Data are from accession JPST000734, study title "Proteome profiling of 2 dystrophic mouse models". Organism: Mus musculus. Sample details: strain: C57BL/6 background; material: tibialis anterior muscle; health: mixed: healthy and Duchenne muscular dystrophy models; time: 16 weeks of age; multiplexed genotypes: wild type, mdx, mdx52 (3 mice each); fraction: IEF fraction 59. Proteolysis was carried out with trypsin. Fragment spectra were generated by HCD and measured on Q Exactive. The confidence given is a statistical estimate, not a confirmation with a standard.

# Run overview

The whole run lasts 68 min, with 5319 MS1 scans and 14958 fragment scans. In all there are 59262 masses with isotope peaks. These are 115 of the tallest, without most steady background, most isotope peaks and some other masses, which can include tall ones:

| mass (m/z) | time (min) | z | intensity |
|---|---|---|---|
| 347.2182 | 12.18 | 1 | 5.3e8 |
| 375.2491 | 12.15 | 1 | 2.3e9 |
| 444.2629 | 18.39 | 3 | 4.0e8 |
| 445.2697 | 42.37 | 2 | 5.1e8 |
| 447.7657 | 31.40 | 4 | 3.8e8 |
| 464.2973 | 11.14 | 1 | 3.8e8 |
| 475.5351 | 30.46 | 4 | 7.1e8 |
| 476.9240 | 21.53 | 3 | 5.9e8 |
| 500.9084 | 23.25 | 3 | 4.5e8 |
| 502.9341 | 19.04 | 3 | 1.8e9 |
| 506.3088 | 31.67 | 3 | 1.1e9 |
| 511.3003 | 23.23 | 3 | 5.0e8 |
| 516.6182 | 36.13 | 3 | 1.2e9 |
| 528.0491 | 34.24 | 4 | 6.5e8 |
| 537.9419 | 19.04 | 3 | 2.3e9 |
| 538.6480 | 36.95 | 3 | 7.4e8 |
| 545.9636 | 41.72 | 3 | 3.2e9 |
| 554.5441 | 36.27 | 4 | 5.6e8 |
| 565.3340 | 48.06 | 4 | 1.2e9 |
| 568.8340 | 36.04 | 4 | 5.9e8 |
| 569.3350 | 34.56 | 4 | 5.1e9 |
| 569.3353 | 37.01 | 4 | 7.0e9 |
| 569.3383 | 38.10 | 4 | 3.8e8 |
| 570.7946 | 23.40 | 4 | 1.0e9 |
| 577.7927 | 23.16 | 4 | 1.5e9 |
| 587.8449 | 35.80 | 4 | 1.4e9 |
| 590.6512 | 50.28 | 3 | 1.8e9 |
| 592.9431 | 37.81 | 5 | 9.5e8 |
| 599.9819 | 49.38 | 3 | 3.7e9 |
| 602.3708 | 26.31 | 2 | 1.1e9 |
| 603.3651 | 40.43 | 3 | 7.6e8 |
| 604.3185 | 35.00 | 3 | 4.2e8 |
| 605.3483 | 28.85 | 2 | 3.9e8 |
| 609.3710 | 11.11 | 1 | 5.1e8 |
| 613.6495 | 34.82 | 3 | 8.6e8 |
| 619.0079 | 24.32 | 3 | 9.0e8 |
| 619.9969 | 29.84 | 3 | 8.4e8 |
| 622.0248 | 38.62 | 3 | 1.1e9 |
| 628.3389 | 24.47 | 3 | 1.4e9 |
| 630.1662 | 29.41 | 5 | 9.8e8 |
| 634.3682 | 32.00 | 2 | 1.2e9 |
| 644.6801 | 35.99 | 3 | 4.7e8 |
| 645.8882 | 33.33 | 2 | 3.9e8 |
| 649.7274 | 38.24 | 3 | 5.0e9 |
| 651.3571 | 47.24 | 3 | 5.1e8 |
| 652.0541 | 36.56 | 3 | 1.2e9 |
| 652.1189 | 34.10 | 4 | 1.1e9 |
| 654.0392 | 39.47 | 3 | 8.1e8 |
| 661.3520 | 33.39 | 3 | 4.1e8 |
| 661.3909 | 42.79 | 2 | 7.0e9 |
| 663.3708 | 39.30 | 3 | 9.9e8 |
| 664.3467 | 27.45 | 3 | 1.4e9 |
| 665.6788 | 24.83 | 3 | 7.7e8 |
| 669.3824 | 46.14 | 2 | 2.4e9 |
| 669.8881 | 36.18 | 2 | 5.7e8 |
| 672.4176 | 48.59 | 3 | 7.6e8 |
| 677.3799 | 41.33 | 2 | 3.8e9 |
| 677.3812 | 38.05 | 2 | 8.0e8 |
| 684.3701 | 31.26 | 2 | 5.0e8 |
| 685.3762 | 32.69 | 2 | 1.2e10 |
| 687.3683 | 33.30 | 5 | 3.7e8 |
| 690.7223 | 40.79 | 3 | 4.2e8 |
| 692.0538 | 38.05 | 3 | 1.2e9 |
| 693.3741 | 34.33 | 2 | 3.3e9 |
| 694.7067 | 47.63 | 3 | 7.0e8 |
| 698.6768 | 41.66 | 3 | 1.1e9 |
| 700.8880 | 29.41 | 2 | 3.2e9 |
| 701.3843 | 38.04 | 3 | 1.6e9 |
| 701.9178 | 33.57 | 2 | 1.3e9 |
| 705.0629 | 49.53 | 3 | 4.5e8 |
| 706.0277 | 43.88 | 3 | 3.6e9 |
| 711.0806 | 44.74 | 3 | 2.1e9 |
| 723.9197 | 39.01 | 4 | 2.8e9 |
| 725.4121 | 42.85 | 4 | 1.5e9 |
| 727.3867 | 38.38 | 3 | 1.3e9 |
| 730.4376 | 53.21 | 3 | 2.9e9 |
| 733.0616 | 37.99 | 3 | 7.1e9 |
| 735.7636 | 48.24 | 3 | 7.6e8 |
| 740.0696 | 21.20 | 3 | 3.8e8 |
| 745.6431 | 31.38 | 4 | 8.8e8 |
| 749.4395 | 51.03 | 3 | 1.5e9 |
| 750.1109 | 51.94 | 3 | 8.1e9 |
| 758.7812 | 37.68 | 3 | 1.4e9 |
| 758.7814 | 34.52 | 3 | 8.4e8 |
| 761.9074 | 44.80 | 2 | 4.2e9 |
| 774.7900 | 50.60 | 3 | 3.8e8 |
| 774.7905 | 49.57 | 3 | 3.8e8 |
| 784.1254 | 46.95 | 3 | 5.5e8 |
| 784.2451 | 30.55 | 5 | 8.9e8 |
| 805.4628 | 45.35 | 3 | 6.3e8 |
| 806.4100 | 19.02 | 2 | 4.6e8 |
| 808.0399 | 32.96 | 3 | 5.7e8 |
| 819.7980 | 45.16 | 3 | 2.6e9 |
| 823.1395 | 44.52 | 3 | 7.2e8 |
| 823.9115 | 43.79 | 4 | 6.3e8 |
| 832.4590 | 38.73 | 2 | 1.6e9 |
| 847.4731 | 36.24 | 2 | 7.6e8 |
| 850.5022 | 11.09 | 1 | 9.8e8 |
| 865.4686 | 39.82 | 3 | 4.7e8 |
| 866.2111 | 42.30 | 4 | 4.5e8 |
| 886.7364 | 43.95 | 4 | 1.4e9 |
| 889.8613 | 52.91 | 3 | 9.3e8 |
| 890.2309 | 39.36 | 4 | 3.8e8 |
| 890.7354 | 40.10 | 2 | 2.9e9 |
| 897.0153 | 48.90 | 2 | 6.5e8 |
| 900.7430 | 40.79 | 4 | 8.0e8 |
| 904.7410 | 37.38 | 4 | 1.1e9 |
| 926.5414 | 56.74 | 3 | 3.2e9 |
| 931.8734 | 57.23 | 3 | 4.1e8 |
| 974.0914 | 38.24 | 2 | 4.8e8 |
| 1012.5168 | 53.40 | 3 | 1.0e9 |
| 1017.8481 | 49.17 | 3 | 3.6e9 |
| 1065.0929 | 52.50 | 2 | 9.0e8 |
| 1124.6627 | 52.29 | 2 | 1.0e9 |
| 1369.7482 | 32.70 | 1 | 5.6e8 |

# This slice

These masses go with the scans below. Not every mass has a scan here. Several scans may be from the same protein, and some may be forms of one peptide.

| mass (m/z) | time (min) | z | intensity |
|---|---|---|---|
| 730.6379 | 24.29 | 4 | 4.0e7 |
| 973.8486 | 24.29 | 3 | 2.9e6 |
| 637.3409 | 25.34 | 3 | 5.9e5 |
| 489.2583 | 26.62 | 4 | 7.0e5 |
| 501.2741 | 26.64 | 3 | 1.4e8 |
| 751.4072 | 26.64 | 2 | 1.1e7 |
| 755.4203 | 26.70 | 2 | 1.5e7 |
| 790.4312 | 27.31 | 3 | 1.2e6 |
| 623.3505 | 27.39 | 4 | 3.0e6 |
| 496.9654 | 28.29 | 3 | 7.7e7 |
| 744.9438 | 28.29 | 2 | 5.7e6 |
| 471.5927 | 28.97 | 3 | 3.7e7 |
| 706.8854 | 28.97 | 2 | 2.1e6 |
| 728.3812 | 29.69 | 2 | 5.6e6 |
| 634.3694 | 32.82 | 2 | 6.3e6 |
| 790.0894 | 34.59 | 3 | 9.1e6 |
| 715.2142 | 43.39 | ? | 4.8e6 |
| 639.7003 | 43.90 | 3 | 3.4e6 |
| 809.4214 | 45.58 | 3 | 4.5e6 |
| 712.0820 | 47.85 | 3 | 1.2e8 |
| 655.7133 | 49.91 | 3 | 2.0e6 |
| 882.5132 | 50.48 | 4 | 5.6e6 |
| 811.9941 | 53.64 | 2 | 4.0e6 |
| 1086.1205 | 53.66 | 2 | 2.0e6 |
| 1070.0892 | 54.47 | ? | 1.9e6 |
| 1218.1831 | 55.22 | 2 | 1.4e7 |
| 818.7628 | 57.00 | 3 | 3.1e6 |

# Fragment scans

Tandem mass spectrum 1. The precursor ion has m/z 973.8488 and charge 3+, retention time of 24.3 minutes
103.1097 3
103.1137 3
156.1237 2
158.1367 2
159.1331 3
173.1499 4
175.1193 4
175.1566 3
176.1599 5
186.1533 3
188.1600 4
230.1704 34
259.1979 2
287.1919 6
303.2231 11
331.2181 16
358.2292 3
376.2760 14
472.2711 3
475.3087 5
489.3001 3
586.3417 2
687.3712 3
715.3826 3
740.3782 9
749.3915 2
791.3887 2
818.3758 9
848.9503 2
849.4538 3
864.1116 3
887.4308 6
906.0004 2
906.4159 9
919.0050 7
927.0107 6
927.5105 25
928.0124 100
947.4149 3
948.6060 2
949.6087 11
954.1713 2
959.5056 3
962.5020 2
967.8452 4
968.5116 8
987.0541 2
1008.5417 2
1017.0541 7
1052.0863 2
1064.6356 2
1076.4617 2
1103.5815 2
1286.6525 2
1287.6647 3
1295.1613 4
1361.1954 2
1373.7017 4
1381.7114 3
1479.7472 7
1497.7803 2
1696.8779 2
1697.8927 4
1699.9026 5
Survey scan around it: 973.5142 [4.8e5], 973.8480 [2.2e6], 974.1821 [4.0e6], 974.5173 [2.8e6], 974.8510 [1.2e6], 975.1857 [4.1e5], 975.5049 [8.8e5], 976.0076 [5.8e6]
Top candidate: [TMT6plex]-TPSAEGDK[TMT6plex]ELK[TMT6plex]EEGPNSSSNR
Estimated confidence: 0.90
Fragment annotation: 230.1704 [whole tag], 331.2181 [b1], 303.2231 [a1], 818.3758 [y8], 1017.0541 [y14²⁺], 887.4308 [b7], 967.8452 [p-H2O³⁺], 1295.1613 [y20²⁺], 175.1193 [y1], 947.4149 [y9], 687.3712 [b9²⁺], 715.3826 [b5], 1008.5417 [y14-NH3²⁺], 1286.6525 [y20-NH3²⁺], 586.3417 [b4], 987.0541 [b12²⁺], 1076.4617 [y10]

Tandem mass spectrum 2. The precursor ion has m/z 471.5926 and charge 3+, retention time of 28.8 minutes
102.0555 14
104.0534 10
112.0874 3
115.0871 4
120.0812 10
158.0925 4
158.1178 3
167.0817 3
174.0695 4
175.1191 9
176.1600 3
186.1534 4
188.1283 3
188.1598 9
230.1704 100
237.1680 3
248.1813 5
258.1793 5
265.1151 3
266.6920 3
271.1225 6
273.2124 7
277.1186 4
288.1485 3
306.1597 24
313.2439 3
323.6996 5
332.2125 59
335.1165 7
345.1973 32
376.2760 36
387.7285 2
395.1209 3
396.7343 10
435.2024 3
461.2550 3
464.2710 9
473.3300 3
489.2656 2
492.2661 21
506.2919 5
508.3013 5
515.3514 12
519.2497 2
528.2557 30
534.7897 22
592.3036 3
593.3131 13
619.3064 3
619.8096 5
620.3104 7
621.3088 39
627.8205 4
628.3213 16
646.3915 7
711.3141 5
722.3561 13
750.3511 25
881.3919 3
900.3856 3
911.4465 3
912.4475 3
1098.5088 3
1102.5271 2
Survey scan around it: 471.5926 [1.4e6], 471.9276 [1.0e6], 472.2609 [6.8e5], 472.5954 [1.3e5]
Top candidate: [TMT6plex]-DFEEMRK[TMT6plex]
Estimated confidence: 0.99
Fragment annotation: 230.1704 [whole tag], 332.2125 [y3²⁺], 621.3088 [b3], 376.2760 [y1], 345.1973 [b1], 750.3511 [b4], 534.7897 [y6²⁺], 492.2661 [b2], 102.0555 [Imm-E], 722.3561 [a4], 593.3131 [a3], 515.3514 [y2-NH3], 104.0534 [Imm-M], 120.0812 [Imm-F], 396.7343 [y4²⁺], 464.2710 [a2], 646.3915 [y3-NH3], 323.6996 [y3-NH3²⁺], 258.1793 [y2-NH3²⁺], 277.1186 [int FE], 881.3919 [b5], 288.1485 [int MR], 112.0874 [Imm-R-NH3], 461.2550 [y5²⁺], 266.6920 [y2²⁺], 387.7285 [y4-H2O²⁺], 519.2497 [b6²⁺]

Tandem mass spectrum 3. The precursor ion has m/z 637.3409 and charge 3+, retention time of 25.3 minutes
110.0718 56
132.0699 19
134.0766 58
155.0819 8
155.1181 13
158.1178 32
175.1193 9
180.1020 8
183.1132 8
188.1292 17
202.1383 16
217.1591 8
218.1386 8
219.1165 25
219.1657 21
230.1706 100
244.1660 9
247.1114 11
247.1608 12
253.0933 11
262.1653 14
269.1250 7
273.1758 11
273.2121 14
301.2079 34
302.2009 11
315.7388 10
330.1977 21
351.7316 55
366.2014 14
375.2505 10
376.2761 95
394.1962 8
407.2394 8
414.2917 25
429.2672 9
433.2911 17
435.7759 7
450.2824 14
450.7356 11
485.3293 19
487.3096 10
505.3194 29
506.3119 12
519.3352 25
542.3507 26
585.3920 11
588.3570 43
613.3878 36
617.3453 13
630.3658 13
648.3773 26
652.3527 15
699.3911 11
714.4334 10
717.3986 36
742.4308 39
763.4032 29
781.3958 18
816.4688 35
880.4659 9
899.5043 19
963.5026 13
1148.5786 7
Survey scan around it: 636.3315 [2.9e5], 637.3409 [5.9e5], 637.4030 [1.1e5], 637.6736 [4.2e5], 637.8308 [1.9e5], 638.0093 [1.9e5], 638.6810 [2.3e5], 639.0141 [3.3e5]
Top candidate: [TMT6plex]-ALAGAEPGNHDE[Methyl]EK[TMT6plex]
Estimated confidence: 0.85
Lower-ranked matches: [TMT6plex]-ALAGAEPGNHDEE[Methyl]K[TMT6plex] (0.05)
Fragment annotation (first sequence): 230.1706 [whole tag], 376.2761 [y1], 110.0718 [Imm-H], 742.4308 [b6], 613.3878 [b5], 301.2079 [b1], 763.4032 [y4], 505.3194 [y2], 542.3507 [b4], 648.3773 [y3], 414.2917 [b2], 485.3293 [b3], 273.2121 [a1], 630.3658 [y3-H2O], 585.3920 [a5], 450.7356 [y5²⁺], 714.4334 [a6], 487.3096 [y2-H2O], 269.1250 [int PGN]

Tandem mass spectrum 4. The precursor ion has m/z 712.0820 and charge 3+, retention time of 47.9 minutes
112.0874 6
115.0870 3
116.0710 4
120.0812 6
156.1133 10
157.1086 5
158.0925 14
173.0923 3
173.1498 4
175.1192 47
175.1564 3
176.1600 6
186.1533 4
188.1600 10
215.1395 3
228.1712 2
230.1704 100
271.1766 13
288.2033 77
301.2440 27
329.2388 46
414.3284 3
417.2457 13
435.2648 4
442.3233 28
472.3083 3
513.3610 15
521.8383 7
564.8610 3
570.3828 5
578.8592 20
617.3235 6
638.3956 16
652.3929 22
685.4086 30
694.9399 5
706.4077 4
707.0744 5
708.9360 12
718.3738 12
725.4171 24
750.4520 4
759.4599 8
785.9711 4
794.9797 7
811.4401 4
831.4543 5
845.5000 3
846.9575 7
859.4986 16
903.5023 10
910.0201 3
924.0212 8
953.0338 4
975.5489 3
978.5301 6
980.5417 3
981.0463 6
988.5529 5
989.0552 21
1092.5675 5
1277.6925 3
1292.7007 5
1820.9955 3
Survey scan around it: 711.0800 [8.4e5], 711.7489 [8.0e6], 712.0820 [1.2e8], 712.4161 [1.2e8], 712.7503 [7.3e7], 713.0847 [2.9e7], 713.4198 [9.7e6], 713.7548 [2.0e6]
Top candidate: [TMT6plex]-VLAGDK[TMT6plex]NFITAEELR
Estimated confidence: 0.99
Fragment annotation: 230.1704 [whole tag], 288.2033 [y2], 175.1192 [y1], 329.2388 [b1], 685.4086 [b5], 442.3233 [b2], 301.2440 [a1], 725.4171 [y10²⁺], 652.3929 [b8²⁺], 578.8592 [b7²⁺], 859.4986 [b12²⁺], 513.3610 [b3], 158.0925 [y1-NH3], 417.2457 [y3], 271.1766 [y2-NH3], 718.3738 [y6], 708.9360 [b9²⁺], 903.5023 [y14²⁺], 924.0212 [b13²⁺], 759.4599 [b10²⁺], 521.8383 [b6²⁺], 794.9797 [b11²⁺], 846.9575 [y13²⁺], 112.0874 [Imm-R-NH3], 978.5301 [y8], 617.3235 [y5], 120.0812 [Imm-F], 831.4543 [y7], 570.3828 [b4], 1092.5675 [y9], 157.1086 [y1-H2O], 706.4077 [p-NH3³⁺], 811.4401 [y12²⁺], 785.9711 [b11-H2O²⁺], 750.4520 [b10-H2O²⁺], 414.3284 [a2], 173.0923 [int TA], 472.3083 [int K[TMT6plex]N], 215.1395 [int IT]

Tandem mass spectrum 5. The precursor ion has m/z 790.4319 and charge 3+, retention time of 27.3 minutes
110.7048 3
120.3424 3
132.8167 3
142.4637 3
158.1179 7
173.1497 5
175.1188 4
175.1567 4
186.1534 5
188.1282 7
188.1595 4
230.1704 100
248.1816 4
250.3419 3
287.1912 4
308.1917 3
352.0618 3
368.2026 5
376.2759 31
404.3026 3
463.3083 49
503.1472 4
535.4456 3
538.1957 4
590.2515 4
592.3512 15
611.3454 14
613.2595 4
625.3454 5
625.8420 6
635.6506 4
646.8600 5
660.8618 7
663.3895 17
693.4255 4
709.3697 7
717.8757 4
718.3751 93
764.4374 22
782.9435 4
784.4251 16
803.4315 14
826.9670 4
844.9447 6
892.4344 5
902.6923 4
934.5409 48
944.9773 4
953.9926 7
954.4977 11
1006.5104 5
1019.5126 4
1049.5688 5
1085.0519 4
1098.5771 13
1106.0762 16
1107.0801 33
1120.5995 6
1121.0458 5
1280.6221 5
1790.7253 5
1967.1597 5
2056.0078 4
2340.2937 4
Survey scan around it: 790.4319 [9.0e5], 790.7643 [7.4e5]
Top candidate: [TMT6plex]-GTGGSESSK[TMT6plex]AN[Deamidated]GLTAESK[TMT6plex]
Estimated confidence: 0.99
Fragment annotation: 230.1704 [whole tag], 718.3751 [b11²⁺], 463.3083 [y2], 934.5409 [y7], 376.2759 [y1], 764.4374 [y5], 663.3895 [y4], 784.4251 [p-H2O³⁺], 592.3512 [y3], 803.4315 [b13²⁺], 954.4977 [y15-NH3²⁺], 660.8618 [b10²⁺], 953.9926 [b16²⁺], 709.3697 [b11-H2O²⁺], 1120.5995 [y9], 625.8420 [b9²⁺+i], 844.9447 [b14-H2O²⁺], 625.3454 [b9²⁺], 1049.5688 [y8], 287.1912 [b1]

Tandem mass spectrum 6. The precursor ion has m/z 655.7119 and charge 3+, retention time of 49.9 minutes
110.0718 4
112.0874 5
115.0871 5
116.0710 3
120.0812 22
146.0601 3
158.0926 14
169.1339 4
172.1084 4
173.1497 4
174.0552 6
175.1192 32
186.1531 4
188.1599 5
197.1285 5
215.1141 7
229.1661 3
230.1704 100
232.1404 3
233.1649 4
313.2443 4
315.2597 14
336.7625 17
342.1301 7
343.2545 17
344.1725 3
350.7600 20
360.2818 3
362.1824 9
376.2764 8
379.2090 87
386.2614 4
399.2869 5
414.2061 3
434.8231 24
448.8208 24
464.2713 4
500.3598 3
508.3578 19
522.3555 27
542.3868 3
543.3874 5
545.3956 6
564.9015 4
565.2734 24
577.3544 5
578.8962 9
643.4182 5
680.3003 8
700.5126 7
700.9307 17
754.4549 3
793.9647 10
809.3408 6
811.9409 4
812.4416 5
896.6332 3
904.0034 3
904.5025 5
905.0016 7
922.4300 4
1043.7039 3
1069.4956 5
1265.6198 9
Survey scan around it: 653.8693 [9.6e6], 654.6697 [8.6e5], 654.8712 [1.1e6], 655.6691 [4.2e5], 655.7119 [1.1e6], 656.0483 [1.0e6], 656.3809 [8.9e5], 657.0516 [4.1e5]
Top candidate: [TMT6plex]-IK[TMT6plex]PVFIEDAN[Deamidated]FGR
Estimated confidence: 0.99
Fragment annotation: 230.1704 [whole tag], 379.2090 [y3], 175.1192 [y1], 522.3555 [b5²⁺], 448.8208 [b4²⁺], 565.2734 [y5], 120.0812 [Imm-F], 350.7600 [b2²⁺], 343.2545 [b1], 700.9307 [b8²⁺], 158.0926 [y1-NH3], 315.2597 [a1], 793.9647 [b10²⁺], 1265.6198 [y11], 362.1824 [y3-NH3], 578.8962 [b6²⁺], 680.3003 [y6], 215.1141 [y2-NH3], 700.5126 [b2], 809.3408 [y7], 1069.4956 [y9], 643.4182 [b7²⁺], 399.2869 [b3²⁺], 112.0874 [Imm-R-NH3], 812.4416 [y12²⁺+i], 197.1285 [int PV], 169.1339 [int PV-CO], 922.4300 [y8], 811.9409 [y12²⁺], 232.1404 [y2], 1043.7039 [b5], 896.6332 [b4]

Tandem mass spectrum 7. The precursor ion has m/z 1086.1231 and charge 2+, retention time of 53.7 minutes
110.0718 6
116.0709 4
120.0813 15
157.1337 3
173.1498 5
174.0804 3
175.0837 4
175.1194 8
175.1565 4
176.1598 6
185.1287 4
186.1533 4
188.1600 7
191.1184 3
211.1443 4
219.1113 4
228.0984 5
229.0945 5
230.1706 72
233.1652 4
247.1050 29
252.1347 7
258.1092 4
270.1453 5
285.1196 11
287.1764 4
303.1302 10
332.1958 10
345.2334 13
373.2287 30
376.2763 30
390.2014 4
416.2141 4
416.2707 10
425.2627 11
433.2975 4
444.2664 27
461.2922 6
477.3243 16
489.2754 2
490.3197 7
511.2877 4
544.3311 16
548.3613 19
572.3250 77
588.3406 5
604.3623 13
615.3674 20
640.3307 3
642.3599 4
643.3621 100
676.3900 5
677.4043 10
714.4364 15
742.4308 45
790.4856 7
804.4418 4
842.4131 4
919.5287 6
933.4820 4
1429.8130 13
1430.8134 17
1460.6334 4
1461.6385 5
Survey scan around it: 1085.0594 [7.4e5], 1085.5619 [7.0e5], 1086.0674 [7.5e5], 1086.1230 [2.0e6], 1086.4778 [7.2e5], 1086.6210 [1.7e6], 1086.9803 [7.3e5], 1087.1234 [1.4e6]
Top candidate: [TMT6plex]-E[Methyl]AQAVPATLQELEATK[TMT6plex]
Estimated confidence: 0.90
Fragment annotation: 643.3621 [b4], 572.3250 [b3], 230.1706 [whole tag], 742.4308 [b5], 376.2763 [y1], 373.2287 [b1], 444.2664 [b2], 615.3674 [a4], 548.3613 [y3], 1430.8134 [y11+i], 477.3243 [y2], 544.3311 [a3], 714.4364 [a5], 345.2334 [a1], 1429.8130 [y11], 416.2707 [a2], 677.4043 [y4], 790.4856 [y5], 252.1347 [int PAT-H2O], 919.5287 [y6], 270.1453 [int PAT], 258.1092 [int QE], 511.2877 [int PATLQ], 640.3307 [int PATLQE]

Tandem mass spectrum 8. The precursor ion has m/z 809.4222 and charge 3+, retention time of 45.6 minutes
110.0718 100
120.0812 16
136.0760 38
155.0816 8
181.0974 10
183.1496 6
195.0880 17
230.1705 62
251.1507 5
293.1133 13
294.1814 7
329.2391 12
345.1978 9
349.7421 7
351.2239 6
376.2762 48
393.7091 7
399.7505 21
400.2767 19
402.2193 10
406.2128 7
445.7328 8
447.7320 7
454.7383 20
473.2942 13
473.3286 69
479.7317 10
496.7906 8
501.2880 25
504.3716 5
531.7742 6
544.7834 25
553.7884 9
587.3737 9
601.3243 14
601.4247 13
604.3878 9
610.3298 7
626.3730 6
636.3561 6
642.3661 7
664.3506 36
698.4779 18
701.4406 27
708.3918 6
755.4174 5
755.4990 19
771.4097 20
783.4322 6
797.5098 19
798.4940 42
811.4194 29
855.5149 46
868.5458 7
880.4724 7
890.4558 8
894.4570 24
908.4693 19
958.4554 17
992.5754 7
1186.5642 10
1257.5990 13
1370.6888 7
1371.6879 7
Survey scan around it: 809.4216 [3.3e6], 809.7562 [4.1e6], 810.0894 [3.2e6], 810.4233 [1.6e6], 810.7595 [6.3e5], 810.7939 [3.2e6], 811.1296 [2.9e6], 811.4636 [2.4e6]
Top candidate: [TMT6plex]-DGVYFM[Oxidation]YEALHGPPK[Succinyl]K[TMT6plex]
Estimated confidence: 0.90
Fragment annotation: 110.0718 [Imm-H], 230.1705 [whole tag], 376.2762 [y1], 855.5149 [y5], 798.4940 [y4], 136.0760 [Imm-Y], 664.3506 [b4], 811.4194 [b5], 701.4406 [y3], 501.2880 [b3], 894.4570 [b6-CH4SO], 399.7505 [y4²⁺], 958.4554 [b6], 195.0880 [int HG], 120.0812 [Imm-F], 1257.5990 [b9-CH4SO], 293.1133 [int YE], 473.2942 [a3], 1186.5642 [b8-CH4SO], 402.2193 [b2], 345.1978 [b1], 604.3878 [y2], 155.0816 [int GP], 496.7906 [y6²⁺], 992.5754 [y6], 294.1814 [y2-NH3²⁺], 1371.6879 [b10-CH4SO+i], 1370.6888 [b10-CH4SO], 351.2239 [y3²⁺], 636.3561 [a4], 251.1507 [int LH]

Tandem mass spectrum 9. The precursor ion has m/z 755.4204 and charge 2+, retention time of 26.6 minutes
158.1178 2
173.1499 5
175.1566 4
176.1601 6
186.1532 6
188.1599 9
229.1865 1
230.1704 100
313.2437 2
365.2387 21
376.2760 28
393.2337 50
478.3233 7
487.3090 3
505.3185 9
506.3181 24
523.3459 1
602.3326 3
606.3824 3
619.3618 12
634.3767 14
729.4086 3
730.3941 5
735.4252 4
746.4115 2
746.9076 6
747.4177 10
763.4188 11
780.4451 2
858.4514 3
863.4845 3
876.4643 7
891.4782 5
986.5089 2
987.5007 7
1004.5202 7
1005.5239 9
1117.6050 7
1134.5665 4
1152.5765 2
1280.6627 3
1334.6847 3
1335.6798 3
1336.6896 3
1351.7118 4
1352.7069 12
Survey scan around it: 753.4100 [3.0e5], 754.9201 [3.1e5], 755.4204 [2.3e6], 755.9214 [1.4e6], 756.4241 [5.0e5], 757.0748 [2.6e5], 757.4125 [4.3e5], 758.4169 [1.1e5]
Top candidate: [TMT6plex]-YIQEQNEK[TMT6plex]
Estimated confidence: 0.99
Fragment annotation: 230.1704 [whole tag], 393.2337 [b1], 376.2760 [y1], 506.3181 [b2], 365.2387 [a1], 634.3767 [b3], 619.3618 [y3], 763.4188 [b4], 747.4177 [y4], 505.3185 [y2], 1005.5239 [b6], 876.4643 [y5], 478.3233 [a2], 1117.6050 [y7], 1004.5202 [y6], 746.9076 [p-NH3²⁺], 891.4782 [b5], 730.3941 [y4-NH3], 1134.5665 [b7], 735.4252 [a4], 602.3326 [y3-NH3], 606.3824 [a3], 863.4845 [a5], 487.3090 [y2-H2O], 858.4514 [y5-H2O], 729.4086 [y4-H2O], 986.5089 [y6-H2O], 746.4115 [p-H2O²⁺]

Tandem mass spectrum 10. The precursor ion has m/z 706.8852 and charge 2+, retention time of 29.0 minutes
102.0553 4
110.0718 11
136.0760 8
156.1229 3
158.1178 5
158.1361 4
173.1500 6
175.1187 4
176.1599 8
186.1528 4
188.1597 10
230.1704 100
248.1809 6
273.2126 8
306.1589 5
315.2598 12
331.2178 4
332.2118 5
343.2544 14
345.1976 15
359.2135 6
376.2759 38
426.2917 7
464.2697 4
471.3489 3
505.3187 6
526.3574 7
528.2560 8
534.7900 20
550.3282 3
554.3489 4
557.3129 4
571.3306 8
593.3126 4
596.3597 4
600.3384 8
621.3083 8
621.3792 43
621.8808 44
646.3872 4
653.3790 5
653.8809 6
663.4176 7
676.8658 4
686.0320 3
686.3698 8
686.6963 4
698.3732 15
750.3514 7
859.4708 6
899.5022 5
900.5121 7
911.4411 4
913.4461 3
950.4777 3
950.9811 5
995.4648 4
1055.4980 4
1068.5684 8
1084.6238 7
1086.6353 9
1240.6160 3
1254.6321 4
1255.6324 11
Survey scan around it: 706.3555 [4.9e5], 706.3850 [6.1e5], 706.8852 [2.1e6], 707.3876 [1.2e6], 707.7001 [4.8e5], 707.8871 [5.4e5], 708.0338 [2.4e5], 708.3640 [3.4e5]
The same neutral mass as scan 2, in a different charge state and at about the same time. The peaks in common include scan 2's b1, b3, b4, y1 and y6²⁺.
Top candidate: [TMT6plex]-DFEEMRK[TMT6plex]
Estimated confidence: 0.60
Lower-ranked matches: anything else (0.40)
Fragment annotation: 230.1704 [whole tag], 376.2759 [y1], 534.7900 [y6²⁺], 345.1976 [b1], 698.3732 [p-NH3²⁺], 1068.5684 [y6], 621.3083 [b3], 663.4176 [y3], 750.3514 [b4], 102.0553 [Imm-E], 646.3872 [y3-NH3], 593.3126 [a3], 464.2697 [a2]

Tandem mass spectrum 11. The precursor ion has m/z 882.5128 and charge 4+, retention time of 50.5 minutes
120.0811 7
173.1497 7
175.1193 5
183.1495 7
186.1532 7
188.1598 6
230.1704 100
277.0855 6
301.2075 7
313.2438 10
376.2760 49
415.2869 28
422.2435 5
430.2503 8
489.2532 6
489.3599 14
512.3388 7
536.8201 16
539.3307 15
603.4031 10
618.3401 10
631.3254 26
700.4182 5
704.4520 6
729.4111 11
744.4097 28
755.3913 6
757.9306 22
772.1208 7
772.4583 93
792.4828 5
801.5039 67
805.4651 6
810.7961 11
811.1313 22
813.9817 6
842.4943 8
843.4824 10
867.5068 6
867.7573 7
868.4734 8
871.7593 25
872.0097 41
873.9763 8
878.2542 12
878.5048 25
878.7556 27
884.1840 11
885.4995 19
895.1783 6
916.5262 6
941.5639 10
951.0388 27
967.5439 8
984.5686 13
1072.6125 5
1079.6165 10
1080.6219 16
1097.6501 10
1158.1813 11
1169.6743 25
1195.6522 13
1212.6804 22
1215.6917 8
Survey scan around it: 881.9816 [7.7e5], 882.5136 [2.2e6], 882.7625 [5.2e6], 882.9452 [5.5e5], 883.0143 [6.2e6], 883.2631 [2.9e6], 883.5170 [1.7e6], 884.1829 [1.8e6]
Top candidate: unknown

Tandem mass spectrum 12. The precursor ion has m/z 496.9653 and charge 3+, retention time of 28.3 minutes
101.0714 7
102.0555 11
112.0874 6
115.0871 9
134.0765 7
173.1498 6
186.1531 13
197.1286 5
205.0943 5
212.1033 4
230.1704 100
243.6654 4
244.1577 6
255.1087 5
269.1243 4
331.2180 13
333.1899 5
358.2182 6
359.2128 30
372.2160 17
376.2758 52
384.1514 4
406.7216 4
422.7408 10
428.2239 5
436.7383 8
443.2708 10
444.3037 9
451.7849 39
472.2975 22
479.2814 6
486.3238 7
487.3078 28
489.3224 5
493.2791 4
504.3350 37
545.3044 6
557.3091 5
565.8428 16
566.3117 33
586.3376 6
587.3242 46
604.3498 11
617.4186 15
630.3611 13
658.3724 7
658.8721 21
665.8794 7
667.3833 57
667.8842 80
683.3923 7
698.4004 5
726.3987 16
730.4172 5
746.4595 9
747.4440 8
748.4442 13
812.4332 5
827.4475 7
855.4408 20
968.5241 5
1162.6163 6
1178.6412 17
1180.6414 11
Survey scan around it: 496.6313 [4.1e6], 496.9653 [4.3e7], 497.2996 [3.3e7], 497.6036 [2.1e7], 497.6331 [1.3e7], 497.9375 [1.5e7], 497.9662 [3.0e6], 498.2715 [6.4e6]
Top candidate: [TMT6plex]-EIDRELQK[TMT6plex]
Estimated confidence: 0.99
Fragment annotation: 230.1704 [whole tag], 376.2758 [y1], 587.3242 [b3], 451.7849 [y5²⁺], 504.3350 [y2], 359.2128 [b1], 487.3078 [y2-NH3], 472.2975 [b2], 855.4408 [b5-NH3], 372.2160 [b4²⁺], 726.3987 [b4-NH3], 565.8428 [y7²⁺], 617.4186 [y3], 331.2180 [a1], 102.0555 [Imm-E], 443.2708 [y5-NH3²⁺], 444.3037 [a2], 746.4595 [y4], 436.7383 [b5²⁺], 101.0714 [Imm-Q], 486.3238 [y2-H2O], 112.0874 [Imm-R-NH3], 244.1577 [y2-NH3²⁺], 557.3091 [b7²⁺], 428.2239 [b5-NH3²⁺], 968.5241 [b6-NH3], 493.2791 [b6²⁺]

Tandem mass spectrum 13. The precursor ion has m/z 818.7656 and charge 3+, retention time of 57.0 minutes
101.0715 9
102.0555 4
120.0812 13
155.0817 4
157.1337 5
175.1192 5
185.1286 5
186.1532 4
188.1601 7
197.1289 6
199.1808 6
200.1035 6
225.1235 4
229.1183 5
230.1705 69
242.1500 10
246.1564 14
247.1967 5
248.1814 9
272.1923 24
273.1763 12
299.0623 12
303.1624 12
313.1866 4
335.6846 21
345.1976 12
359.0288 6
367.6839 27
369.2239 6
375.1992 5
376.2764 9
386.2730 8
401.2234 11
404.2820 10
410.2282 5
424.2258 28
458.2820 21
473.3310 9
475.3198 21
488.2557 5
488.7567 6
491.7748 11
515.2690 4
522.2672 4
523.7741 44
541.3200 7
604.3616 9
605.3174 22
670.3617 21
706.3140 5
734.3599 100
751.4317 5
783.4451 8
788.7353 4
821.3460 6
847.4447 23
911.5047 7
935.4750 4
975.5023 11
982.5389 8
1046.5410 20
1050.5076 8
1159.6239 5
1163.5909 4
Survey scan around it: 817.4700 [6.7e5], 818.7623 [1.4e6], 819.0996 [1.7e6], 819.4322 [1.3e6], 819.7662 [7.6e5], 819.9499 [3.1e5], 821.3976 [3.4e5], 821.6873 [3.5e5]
Top candidate: [TMT6plex]-LDM[Oxidation]ELRNVQDNLEDFK[TMT6plex] isolated at M+1
Estimated confidence: 0.50
Lower-ranked matches: anything else (0.50)
Fragment annotation: 734.3599 [b4], 230.1705 [whole tag], 847.4447 [b5], 605.3174 [b3], 458.2820 [b2], 670.3617 [b4-CH4SO], 120.0812 [Imm-F], 101.0715 [Imm-Q], 376.2764 [y1], 783.4451 [b5-CH4SO], 541.3200 [b3-CH4SO], 102.0555 [Imm-E]

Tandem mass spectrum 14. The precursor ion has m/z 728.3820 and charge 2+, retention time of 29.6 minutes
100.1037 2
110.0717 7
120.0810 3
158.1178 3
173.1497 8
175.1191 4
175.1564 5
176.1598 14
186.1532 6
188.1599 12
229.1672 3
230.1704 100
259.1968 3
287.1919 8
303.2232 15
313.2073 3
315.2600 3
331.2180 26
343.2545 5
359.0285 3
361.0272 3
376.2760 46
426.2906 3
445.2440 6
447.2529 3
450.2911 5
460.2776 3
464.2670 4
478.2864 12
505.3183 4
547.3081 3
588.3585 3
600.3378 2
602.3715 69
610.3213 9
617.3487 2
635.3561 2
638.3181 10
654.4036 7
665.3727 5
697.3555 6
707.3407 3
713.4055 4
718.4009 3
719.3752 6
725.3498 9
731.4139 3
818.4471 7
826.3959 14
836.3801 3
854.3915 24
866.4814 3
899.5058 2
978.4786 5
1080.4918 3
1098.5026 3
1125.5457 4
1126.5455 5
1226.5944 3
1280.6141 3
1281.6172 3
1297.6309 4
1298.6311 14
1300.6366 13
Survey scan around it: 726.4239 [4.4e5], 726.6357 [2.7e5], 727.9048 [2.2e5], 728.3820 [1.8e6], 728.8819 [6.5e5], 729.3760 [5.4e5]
Top candidate: [TMT6plex]-TFC[Carbamidomethyl]SEPEK[TMT6plex]
Estimated confidence: 0.99
Fragment annotation: 230.1704 [whole tag], 602.3715 [y3], 376.2760 [y1], 331.2180 [b1], 854.3915 [b5], 303.2232 [a1], 826.3959 [a5], 478.2864 [b2], 638.3181 [b3], 725.3498 [b4], 610.3213 [a3], 818.4471 [y5], 719.3752 [p-H2O²⁺], 697.3555 [a4], 450.2911 [a2], 1126.5455 [y7+i], 978.4786 [y6], 1125.5457 [y7], 505.3183 [y2], 713.4055 [y4-H2O], 836.3801 [b5-H2O], 1080.4918 [b7], 707.3407 [b4-H2O], 731.4139 [y4], 460.2776 [b2-H2O], 120.0810 [Imm-F]

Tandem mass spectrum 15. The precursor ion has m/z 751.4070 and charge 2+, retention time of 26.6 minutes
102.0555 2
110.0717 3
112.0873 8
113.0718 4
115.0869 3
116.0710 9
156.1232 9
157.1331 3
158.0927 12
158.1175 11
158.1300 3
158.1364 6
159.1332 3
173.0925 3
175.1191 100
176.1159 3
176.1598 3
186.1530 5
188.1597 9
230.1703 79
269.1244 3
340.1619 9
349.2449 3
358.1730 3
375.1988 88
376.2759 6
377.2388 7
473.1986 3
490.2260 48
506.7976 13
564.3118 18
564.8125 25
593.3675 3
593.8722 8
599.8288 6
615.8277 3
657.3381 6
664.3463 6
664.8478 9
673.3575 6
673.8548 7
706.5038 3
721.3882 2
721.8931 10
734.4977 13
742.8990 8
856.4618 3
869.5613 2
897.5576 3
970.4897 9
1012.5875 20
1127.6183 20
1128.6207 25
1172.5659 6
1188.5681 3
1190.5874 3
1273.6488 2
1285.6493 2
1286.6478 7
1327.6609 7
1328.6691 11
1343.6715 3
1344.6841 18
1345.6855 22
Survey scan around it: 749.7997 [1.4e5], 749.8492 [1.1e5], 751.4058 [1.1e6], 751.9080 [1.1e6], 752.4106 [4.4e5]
Top candidate: [TMT6plex]-FK[TMT6plex]YDDAER
Estimated confidence: 0.99
Fragment annotation: 175.1191 [y1], 375.1988 [y3], 230.1703 [whole tag], 490.2260 [y4], 1128.6207 [b5+i], 564.8125 [b5²⁺+i], 1127.6183 [b5], 1012.5875 [b4], 564.3118 [b5²⁺], 734.4977 [b2], 506.7976 [b4²⁺], 158.0927 [y1-NH3], 664.8478 [b7²⁺+i], 112.0873 [Imm-R-NH3], 742.8990 [p-NH3²⁺], 377.2388 [b1], 664.3463 [b7²⁺], 599.8288 [b6²⁺], 706.5038 [a2], 897.5576 [b3], 473.1986 [y4-NH3], 349.2449 [a1], 358.1730 [y3-NH3], 102.0555 [Imm-E], 869.5613 [a3]

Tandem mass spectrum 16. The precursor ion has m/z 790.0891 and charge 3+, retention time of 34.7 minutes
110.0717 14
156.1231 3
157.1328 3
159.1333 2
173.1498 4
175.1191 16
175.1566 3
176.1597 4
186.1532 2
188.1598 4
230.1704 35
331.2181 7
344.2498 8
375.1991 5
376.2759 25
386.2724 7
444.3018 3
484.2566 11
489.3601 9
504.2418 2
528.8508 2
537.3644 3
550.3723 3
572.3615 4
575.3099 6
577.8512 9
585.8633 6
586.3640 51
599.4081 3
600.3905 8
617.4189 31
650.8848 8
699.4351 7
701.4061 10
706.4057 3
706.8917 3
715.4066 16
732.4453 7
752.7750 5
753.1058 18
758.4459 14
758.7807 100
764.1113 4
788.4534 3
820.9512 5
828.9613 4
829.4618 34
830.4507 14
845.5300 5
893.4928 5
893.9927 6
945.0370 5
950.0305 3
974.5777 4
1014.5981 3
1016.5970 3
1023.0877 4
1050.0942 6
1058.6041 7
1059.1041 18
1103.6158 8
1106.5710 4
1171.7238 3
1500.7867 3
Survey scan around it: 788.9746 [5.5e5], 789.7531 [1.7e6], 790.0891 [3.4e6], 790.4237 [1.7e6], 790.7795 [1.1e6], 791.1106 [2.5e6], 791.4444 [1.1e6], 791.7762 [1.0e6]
Top candidate: [TMT6plex]-TLQEEHVTVAQLREEAER isolated at M+1
Estimated confidence: 0.90
Fragment annotation: 230.1704 [whole tag], 175.1191 [y1], 830.4507 [b5], 110.0717 [Imm-H], 484.2566 [b6²⁺], 701.4061 [b4], 331.2181 [b1], 575.3099 [b8-H2O²⁺], 375.1991 [y3], 572.3615 [b3], 444.3018 [b2], 504.2418 [y4]

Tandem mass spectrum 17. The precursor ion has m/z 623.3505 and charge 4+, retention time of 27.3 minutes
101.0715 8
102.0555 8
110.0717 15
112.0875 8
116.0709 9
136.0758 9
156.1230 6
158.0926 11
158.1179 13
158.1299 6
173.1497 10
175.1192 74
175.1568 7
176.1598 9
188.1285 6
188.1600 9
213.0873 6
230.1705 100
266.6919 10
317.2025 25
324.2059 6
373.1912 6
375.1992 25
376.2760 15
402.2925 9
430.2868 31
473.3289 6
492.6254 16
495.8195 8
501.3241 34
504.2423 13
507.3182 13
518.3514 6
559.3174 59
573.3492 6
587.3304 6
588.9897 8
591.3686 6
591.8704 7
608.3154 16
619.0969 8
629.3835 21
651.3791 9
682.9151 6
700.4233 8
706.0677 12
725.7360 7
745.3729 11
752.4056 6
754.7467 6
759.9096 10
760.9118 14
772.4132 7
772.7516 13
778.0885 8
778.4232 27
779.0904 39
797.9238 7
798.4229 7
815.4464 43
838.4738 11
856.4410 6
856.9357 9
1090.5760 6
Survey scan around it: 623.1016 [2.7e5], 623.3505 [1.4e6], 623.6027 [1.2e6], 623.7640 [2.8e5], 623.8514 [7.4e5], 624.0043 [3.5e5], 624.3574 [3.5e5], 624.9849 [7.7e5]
Top candidate: [TMT6plex]-SLAQADAEK[TMT6plex]QK[TMT6plex]EEAER
Estimated confidence: 0.99
Fragment annotation: 230.1705 [whole tag], 175.1192 [y1], 559.3174 [y10³⁺], 815.4464 [b6], 501.3241 [b3], 430.2868 [b2], 317.2025 [b1], 375.1992 [y3], 629.3835 [b4], 492.6254 [y8³⁺], 504.2423 [y4], 706.0677 [b13³⁺], 838.4738 [y10²⁺], 158.0926 [y1-NH3], 402.2925 [a2], 700.4233 [b5], 112.0875 [Imm-R-NH3], 101.0715 [Imm-Q], 102.0555 [Imm-E], 619.0969 [p-NH3⁴⁺], 798.4229 [b6-NH3], 473.3289 [a3]

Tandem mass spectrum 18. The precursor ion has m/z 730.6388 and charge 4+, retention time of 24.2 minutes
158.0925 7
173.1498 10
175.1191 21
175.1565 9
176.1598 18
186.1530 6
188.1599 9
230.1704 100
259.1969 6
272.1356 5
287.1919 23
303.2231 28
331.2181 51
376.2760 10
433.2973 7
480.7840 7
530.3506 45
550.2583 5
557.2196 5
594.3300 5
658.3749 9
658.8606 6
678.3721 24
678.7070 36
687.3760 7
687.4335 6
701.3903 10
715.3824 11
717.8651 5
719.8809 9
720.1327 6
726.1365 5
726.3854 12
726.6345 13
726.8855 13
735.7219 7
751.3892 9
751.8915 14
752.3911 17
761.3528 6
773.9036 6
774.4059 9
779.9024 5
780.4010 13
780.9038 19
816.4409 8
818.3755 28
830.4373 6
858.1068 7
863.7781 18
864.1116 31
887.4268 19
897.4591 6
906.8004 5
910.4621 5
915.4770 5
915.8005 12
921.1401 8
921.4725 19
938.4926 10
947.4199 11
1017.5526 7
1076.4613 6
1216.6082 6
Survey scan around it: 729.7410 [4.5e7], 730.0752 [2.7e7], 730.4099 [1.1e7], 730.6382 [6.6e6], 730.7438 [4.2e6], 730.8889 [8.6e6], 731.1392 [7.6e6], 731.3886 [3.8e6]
Same neutral mass as scan 1, in a different charge state and at about the same time. The peaks in common include scan 1's b1, b5, b7, b9²⁺, y1, y8, y9 and y10.
Top candidate: [TMT6plex]-TPSAEGDK[TMT6plex]ELK[TMT6plex]EEGPNSSSNR
Estimated confidence: 0.99
Fragment annotation: 230.1704 [whole tag], 331.2181 [b1], 678.7070 [y14³⁺+i], 864.1116 [y20³⁺+i], 303.2231 [a1], 818.3755 [y8], 678.3721 [y14³⁺], 175.1191 [y1], 887.4268 [b7], 863.7781 [y20³⁺], 726.6345 [p-NH3⁴⁺+i], 726.8855 [p-NH3⁴⁺+2i], 726.3854 [p-NH3⁴⁺], 715.3824 [b5], 947.4199 [y9], 701.3903 [b13³⁺], 658.3749 [b12³⁺], 774.4059 [y12²⁺+i], 687.3760 [b9²⁺], 735.7219 [y16³⁺], 158.0925 [y1-NH3], 773.9036 [y12²⁺], 1076.4613 [y10], 761.3528 [y7], 272.1356 [y2-NH3], 726.1365 [p-H2O⁴⁺], 557.2196 [int PSAEGD], 550.2583 [y5]

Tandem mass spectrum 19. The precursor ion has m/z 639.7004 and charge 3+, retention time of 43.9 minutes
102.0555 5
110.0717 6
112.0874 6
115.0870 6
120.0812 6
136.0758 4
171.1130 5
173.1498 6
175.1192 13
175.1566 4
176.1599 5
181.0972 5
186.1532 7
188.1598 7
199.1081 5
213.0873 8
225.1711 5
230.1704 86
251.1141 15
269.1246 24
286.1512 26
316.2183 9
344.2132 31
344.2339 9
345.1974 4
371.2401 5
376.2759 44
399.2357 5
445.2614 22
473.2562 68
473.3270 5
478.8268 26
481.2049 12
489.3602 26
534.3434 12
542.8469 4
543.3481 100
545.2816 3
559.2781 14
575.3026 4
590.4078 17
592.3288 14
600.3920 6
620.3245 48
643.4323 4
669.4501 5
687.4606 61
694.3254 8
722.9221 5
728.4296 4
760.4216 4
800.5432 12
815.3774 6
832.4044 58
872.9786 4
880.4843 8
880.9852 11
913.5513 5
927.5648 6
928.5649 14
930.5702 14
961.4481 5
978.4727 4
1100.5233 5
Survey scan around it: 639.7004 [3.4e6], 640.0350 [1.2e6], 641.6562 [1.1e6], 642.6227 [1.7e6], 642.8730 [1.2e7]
Top candidate: [TMT6plex]-NEFPDERIPTLK[TMT6plex]
Estimated confidence: 0.99
Fragment annotation: 543.3481 [y7²⁺], 230.1704 [whole tag], 473.2562 [b2], 687.4606 [y4], 832.4044 [b5], 620.3245 [b3], 376.2759 [y1], 344.2132 [b1], 489.3602 [y2], 478.8268 [y6²⁺], 286.1512 [int ER], 445.2614 [a2], 590.4078 [y3], 592.3288 [a3], 559.2781 [b7²⁺], 800.5432 [y5], 534.3434 [y7-H2O²⁺], 344.2339 [y4²⁺], 316.2183 [a1], 213.0873 [int PD], 112.0874 [Imm-R-NH3], 120.0812 [Imm-F], 815.3774 [b5-NH3], 722.9221 [y10²⁺], 1100.5233 [b7-NH3], 181.0972 [int PT-H2O], 102.0555 [Imm-E], 199.1081 [int PT], 961.4481 [b6], 669.4501 [y4-H2O], 399.2357 [int ERI], 171.1130 [int PT-CO]

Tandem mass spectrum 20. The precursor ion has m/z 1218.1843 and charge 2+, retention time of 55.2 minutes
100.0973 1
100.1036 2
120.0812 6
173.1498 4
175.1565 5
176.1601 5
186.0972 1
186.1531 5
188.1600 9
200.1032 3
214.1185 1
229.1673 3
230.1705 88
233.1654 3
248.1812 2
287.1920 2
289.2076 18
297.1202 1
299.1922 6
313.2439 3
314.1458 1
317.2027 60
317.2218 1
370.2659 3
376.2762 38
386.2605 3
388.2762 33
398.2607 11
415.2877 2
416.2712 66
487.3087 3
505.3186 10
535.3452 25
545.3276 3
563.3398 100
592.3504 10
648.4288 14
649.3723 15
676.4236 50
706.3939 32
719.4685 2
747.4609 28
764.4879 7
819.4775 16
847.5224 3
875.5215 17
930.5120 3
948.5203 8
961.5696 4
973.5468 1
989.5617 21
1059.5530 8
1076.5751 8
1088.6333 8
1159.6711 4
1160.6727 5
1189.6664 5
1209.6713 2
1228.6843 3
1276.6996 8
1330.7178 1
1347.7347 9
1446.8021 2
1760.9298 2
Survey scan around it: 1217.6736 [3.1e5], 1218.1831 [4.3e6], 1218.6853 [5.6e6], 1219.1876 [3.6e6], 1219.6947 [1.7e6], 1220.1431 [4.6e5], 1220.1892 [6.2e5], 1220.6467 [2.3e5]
Top candidate: [TMT6plex]-SVFIAQNVASLQELGGSEK[TMT6plex]
Estimated confidence: 0.99
Fragment annotation: 563.3398 [b3], 230.1705 [whole tag], 416.2712 [b2], 317.2027 [b1], 676.4236 [b4], 376.2762 [y1], 388.2762 [a2], 706.3939 [y5], 747.4609 [b5], 535.3452 [a3], 989.5617 [b7], 289.2076 [a1], 875.5215 [b6], 819.4775 [y6], 649.3723 [y4], 648.4288 [a4], 398.2607 [b2-H2O], 505.3186 [y2], 592.3504 [y3], 1347.7347 [y11], 948.5203 [y7], 1088.6333 [b8], 1276.6996 [y10], 1059.5530 [y8-NH3], 1076.5751 [y8], 120.0812 [Imm-F], 1189.6664 [y9], 1160.6727 [b9+i], 1159.6711 [b9], 961.5696 [a7], 847.5224 [a6], 487.3087 [y2-H2O], 545.3276 [b3-H2O], 1228.6843 [b10-H2O], 200.1032 [int AQ], 930.5120 [y7-H2O], 1446.8021 [y12], 719.4685 [a5], 1209.6713 [p-NH3²⁺], 214.1185 [int NV], 1330.7178 [y11-NH3], 314.1458 [int AQN]

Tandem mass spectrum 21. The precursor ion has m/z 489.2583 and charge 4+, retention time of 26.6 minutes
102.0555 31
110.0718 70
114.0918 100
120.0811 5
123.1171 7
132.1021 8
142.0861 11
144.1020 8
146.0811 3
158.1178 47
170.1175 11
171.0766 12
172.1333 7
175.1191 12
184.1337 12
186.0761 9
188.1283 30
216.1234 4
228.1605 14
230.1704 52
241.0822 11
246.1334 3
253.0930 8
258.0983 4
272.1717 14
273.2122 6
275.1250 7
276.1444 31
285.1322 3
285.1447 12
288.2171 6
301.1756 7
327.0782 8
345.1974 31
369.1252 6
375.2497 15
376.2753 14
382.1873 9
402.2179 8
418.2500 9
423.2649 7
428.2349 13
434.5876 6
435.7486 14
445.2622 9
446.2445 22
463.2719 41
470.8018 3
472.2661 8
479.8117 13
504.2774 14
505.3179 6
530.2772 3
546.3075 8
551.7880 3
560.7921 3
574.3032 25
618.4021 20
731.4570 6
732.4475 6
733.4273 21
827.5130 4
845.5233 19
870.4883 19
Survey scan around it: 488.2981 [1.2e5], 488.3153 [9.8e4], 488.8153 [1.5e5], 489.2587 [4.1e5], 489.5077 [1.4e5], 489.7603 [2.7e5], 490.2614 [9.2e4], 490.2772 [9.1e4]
Top candidate: [TMT6plex]-DTQEPFHHDK[TMT6plex]EL
Estimated confidence: 0.98
Fragment annotation: 114.0918 [y1-H2O], 110.0718 [Imm-H], 230.1704 [whole tag], 345.1974 [b1], 102.0555 [Imm-E], 574.3032 [b3], 446.2445 [b2], 733.4273 [y4], 618.4021 [y3], 870.4883 [y5], 435.7486 [y5²⁺], 504.2774 [y6²⁺], 428.2349 [b2-H2O], 418.2500 [a2], 382.1873 [int PFH], 546.3075 [a3], 132.1021 [y1], 120.0811 [Imm-F]

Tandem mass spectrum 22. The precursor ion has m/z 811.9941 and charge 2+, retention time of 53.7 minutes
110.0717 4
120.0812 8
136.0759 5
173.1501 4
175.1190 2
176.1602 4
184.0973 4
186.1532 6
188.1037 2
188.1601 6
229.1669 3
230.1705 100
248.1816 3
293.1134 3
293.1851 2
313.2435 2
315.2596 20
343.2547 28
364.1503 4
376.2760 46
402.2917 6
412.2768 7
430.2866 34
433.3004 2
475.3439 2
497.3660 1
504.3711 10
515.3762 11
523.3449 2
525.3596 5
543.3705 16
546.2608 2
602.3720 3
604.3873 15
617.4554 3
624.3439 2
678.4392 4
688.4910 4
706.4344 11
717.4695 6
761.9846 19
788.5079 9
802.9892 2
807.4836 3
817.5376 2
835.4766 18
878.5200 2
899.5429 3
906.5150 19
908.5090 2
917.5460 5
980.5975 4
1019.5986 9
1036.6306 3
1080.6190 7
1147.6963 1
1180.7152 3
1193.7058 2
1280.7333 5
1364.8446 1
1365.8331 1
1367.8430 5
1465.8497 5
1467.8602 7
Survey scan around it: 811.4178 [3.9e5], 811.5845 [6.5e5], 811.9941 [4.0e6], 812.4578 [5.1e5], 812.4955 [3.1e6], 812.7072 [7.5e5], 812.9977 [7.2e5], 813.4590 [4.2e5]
Top candidate: [TMT6plex]-LSIYEALK[Succinyl]K[TMT6plex]
Estimated confidence: 0.90
Fragment annotation: 230.1705 [whole tag], 376.2760 [y1], 430.2866 [b2], 343.2547 [b1], 315.2596 [a1], 906.5150 [b6], 835.4766 [b5], 543.3705 [b3], 604.3873 [y2], 706.4344 [b4], 515.3762 [a3], 788.5079 [y4], 1019.5986 [b7], 1080.6190 [y6], 412.2768 [b2-H2O], 717.4695 [y3], 402.2917 [a2], 136.0759 [Imm-Y], 917.5460 [y5], 525.3596 [b3-H2O], 1280.7333 [y8], 678.4392 [a4], 364.1503 [int YEA], 807.4836 [a5], 899.5429 [y5-H2O], 293.1134 [int YE], 802.9892 [p-H2O²⁺], 878.5200 [a6], 1193.7058 [y7]

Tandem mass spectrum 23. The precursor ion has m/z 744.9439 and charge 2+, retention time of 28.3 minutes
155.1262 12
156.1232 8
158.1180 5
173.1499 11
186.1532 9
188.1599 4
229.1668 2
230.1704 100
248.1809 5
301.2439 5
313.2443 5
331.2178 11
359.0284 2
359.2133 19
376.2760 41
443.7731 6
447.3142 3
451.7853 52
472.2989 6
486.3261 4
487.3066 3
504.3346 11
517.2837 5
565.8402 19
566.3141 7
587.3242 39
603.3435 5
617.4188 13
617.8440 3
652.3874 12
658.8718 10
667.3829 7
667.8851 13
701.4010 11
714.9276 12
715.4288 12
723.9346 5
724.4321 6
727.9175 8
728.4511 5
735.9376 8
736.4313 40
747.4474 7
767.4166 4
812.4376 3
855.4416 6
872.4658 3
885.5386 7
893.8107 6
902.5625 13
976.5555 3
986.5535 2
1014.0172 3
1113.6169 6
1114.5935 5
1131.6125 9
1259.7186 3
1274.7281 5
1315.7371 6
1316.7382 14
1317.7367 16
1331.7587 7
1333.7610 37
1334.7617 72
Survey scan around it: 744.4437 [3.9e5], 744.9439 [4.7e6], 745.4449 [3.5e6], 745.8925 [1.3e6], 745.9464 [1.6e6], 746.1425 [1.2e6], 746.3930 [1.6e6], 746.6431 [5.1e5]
Same neutral mass as scan 12, at another charge and at about the same time. The peaks in common include scan 12's b1, b2, b3, y1, y2, y3, y5²⁺ and y7²⁺.
Top candidate: [TMT6plex]-EIDRELQK[TMT6plex]
Estimated confidence: 0.95
Fragment annotation: 230.1704 [whole tag], 451.7853 [y5²⁺], 376.2760 [y1], 736.4313 [p-NH3²⁺], 587.3242 [b3], 565.8402 [y7²⁺], 359.2133 [b1], 902.5625 [y5], 617.4188 [y3], 331.2178 [a1], 504.3346 [y2], 735.9376 [p-H2O²⁺], 885.5386 [y5-NH3], 472.2989 [b2], 855.4416 [b5-NH3], 1113.6169 [b7], 728.4511 [y4-H2O], 486.3261 [y2-H2O], 487.3066 [y2-NH3], 872.4658 [b5]

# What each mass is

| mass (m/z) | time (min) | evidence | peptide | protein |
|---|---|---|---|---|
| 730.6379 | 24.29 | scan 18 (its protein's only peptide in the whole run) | [TMT6plex]-TPSAEGDK[TMT6plex]ELK[TMT6plex]EEGPNSSSNR | Tacc2 (rests on one peptide) |
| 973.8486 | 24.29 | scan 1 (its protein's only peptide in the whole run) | [TMT6plex]-TPSAEGDK[TMT6plex]ELK[TMT6plex]EEGPNSSSNR | Tacc2 (rests on one peptide) |
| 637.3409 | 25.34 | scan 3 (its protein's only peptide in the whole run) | [TMT6plex]-ALAGAEPGNHDE[Methyl]EK[TMT6plex] (site uncertain) | Tacc2 (rests on one peptide) |
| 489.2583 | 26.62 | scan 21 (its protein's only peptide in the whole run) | [TMT6plex]-DTQEPFHHDK[TMT6plex]EL | Txndc16 (rests on one peptide) |
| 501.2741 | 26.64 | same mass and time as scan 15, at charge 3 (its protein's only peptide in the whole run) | [TMT6plex]-FK[TMT6plex]YDDAER | Eef1d (rests on one peptide) |
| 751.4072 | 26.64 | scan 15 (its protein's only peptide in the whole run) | [TMT6plex]-FK[TMT6plex]YDDAER | Eef1d (rests on one peptide) |
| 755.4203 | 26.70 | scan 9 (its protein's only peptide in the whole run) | [TMT6plex]-YIQEQNEK[TMT6plex] | Golga7 (or a close relative) (rests on one peptide) |
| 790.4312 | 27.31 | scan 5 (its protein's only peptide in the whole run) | [TMT6plex]-GTGGSESSK[TMT6plex]AN[Deamidated]GLTAESK[TMT6plex] | Sun2 (rests on one peptide) |
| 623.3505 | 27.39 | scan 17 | [TMT6plex]-SLAQADAEK[TMT6plex]QK[TMT6plex]EEAER | Plec |
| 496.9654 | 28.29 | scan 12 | [TMT6plex]-EIDRELQK[TMT6plex] | Dmd |
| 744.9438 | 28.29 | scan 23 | [TMT6plex]-EIDRELQK[TMT6plex] | Dmd |
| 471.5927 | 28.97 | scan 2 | [TMT6plex]-DFEEMRK[TMT6plex] | Cox6c |
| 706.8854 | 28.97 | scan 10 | [TMT6plex]-DFEEMRK[TMT6plex] (uncertain) | Cox6c, if the peptide is right |
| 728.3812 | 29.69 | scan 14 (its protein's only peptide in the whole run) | [TMT6plex]-TFC[Carbamidomethyl]SEPEK[TMT6plex] | Cp (rests on one peptide) |
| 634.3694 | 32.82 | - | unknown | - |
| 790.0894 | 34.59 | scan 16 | [TMT6plex]-TLQEEHVTVAQLREEAER isolated at M+1 | Plec |
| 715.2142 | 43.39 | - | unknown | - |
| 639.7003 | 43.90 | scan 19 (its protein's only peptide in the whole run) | [TMT6plex]-NEFPDERIPTLK[TMT6plex] | Gde1 (rests on one peptide) |
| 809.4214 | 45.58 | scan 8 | [TMT6plex]-DGVYFM[Oxidation]YEALHGPPK[Succinyl]K[TMT6plex] | Adss1 |
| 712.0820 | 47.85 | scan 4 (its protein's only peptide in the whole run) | [TMT6plex]-VLAGDK[TMT6plex]NFITAEELR | Actn4 (rests on one peptide) |
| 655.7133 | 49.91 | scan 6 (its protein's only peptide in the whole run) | [TMT6plex]-IK[TMT6plex]PVFIEDAN[Deamidated]FGR | Cacna2d1 (rests on one peptide) |
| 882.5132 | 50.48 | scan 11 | unknown | - |
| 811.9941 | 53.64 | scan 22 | [TMT6plex]-LSIYEALK[Succinyl]K[TMT6plex] | Plec |
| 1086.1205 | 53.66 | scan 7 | [TMT6plex]-E[Methyl]AQAVPATLQELEATK[TMT6plex] | Plec |
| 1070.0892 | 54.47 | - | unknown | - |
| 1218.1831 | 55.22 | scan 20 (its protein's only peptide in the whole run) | [TMT6plex]-SVFIAQNVASLQELGGSEK[TMT6plex] | Ubr4 (rests on one peptide) |
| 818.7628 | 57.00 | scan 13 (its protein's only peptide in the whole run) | [TMT6plex]-LDM[Oxidation]ELRNVQDNLEDFK[TMT6plex] isolated at M+1 (only a guess) | Krt79 (or a close relative), a contaminant, if the peptide is right (rests on one peptide) |

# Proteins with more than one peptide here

- Scans 1, 3 and 18: 2 peptides of Transforming, acidic coiled-coil containing protein 2 (Tacc2, E9Q8T1). These scans cover residues 164-184 and 536-549 of its 2879 residues.
- Scans 7, 16, 17 and 22: 4 peptides of Plectin (Plec, Q9QXS1). These scans cover residues 1259-1274, 1740-1757, 1801-1816 and 3182-3190 of its 4691 residues.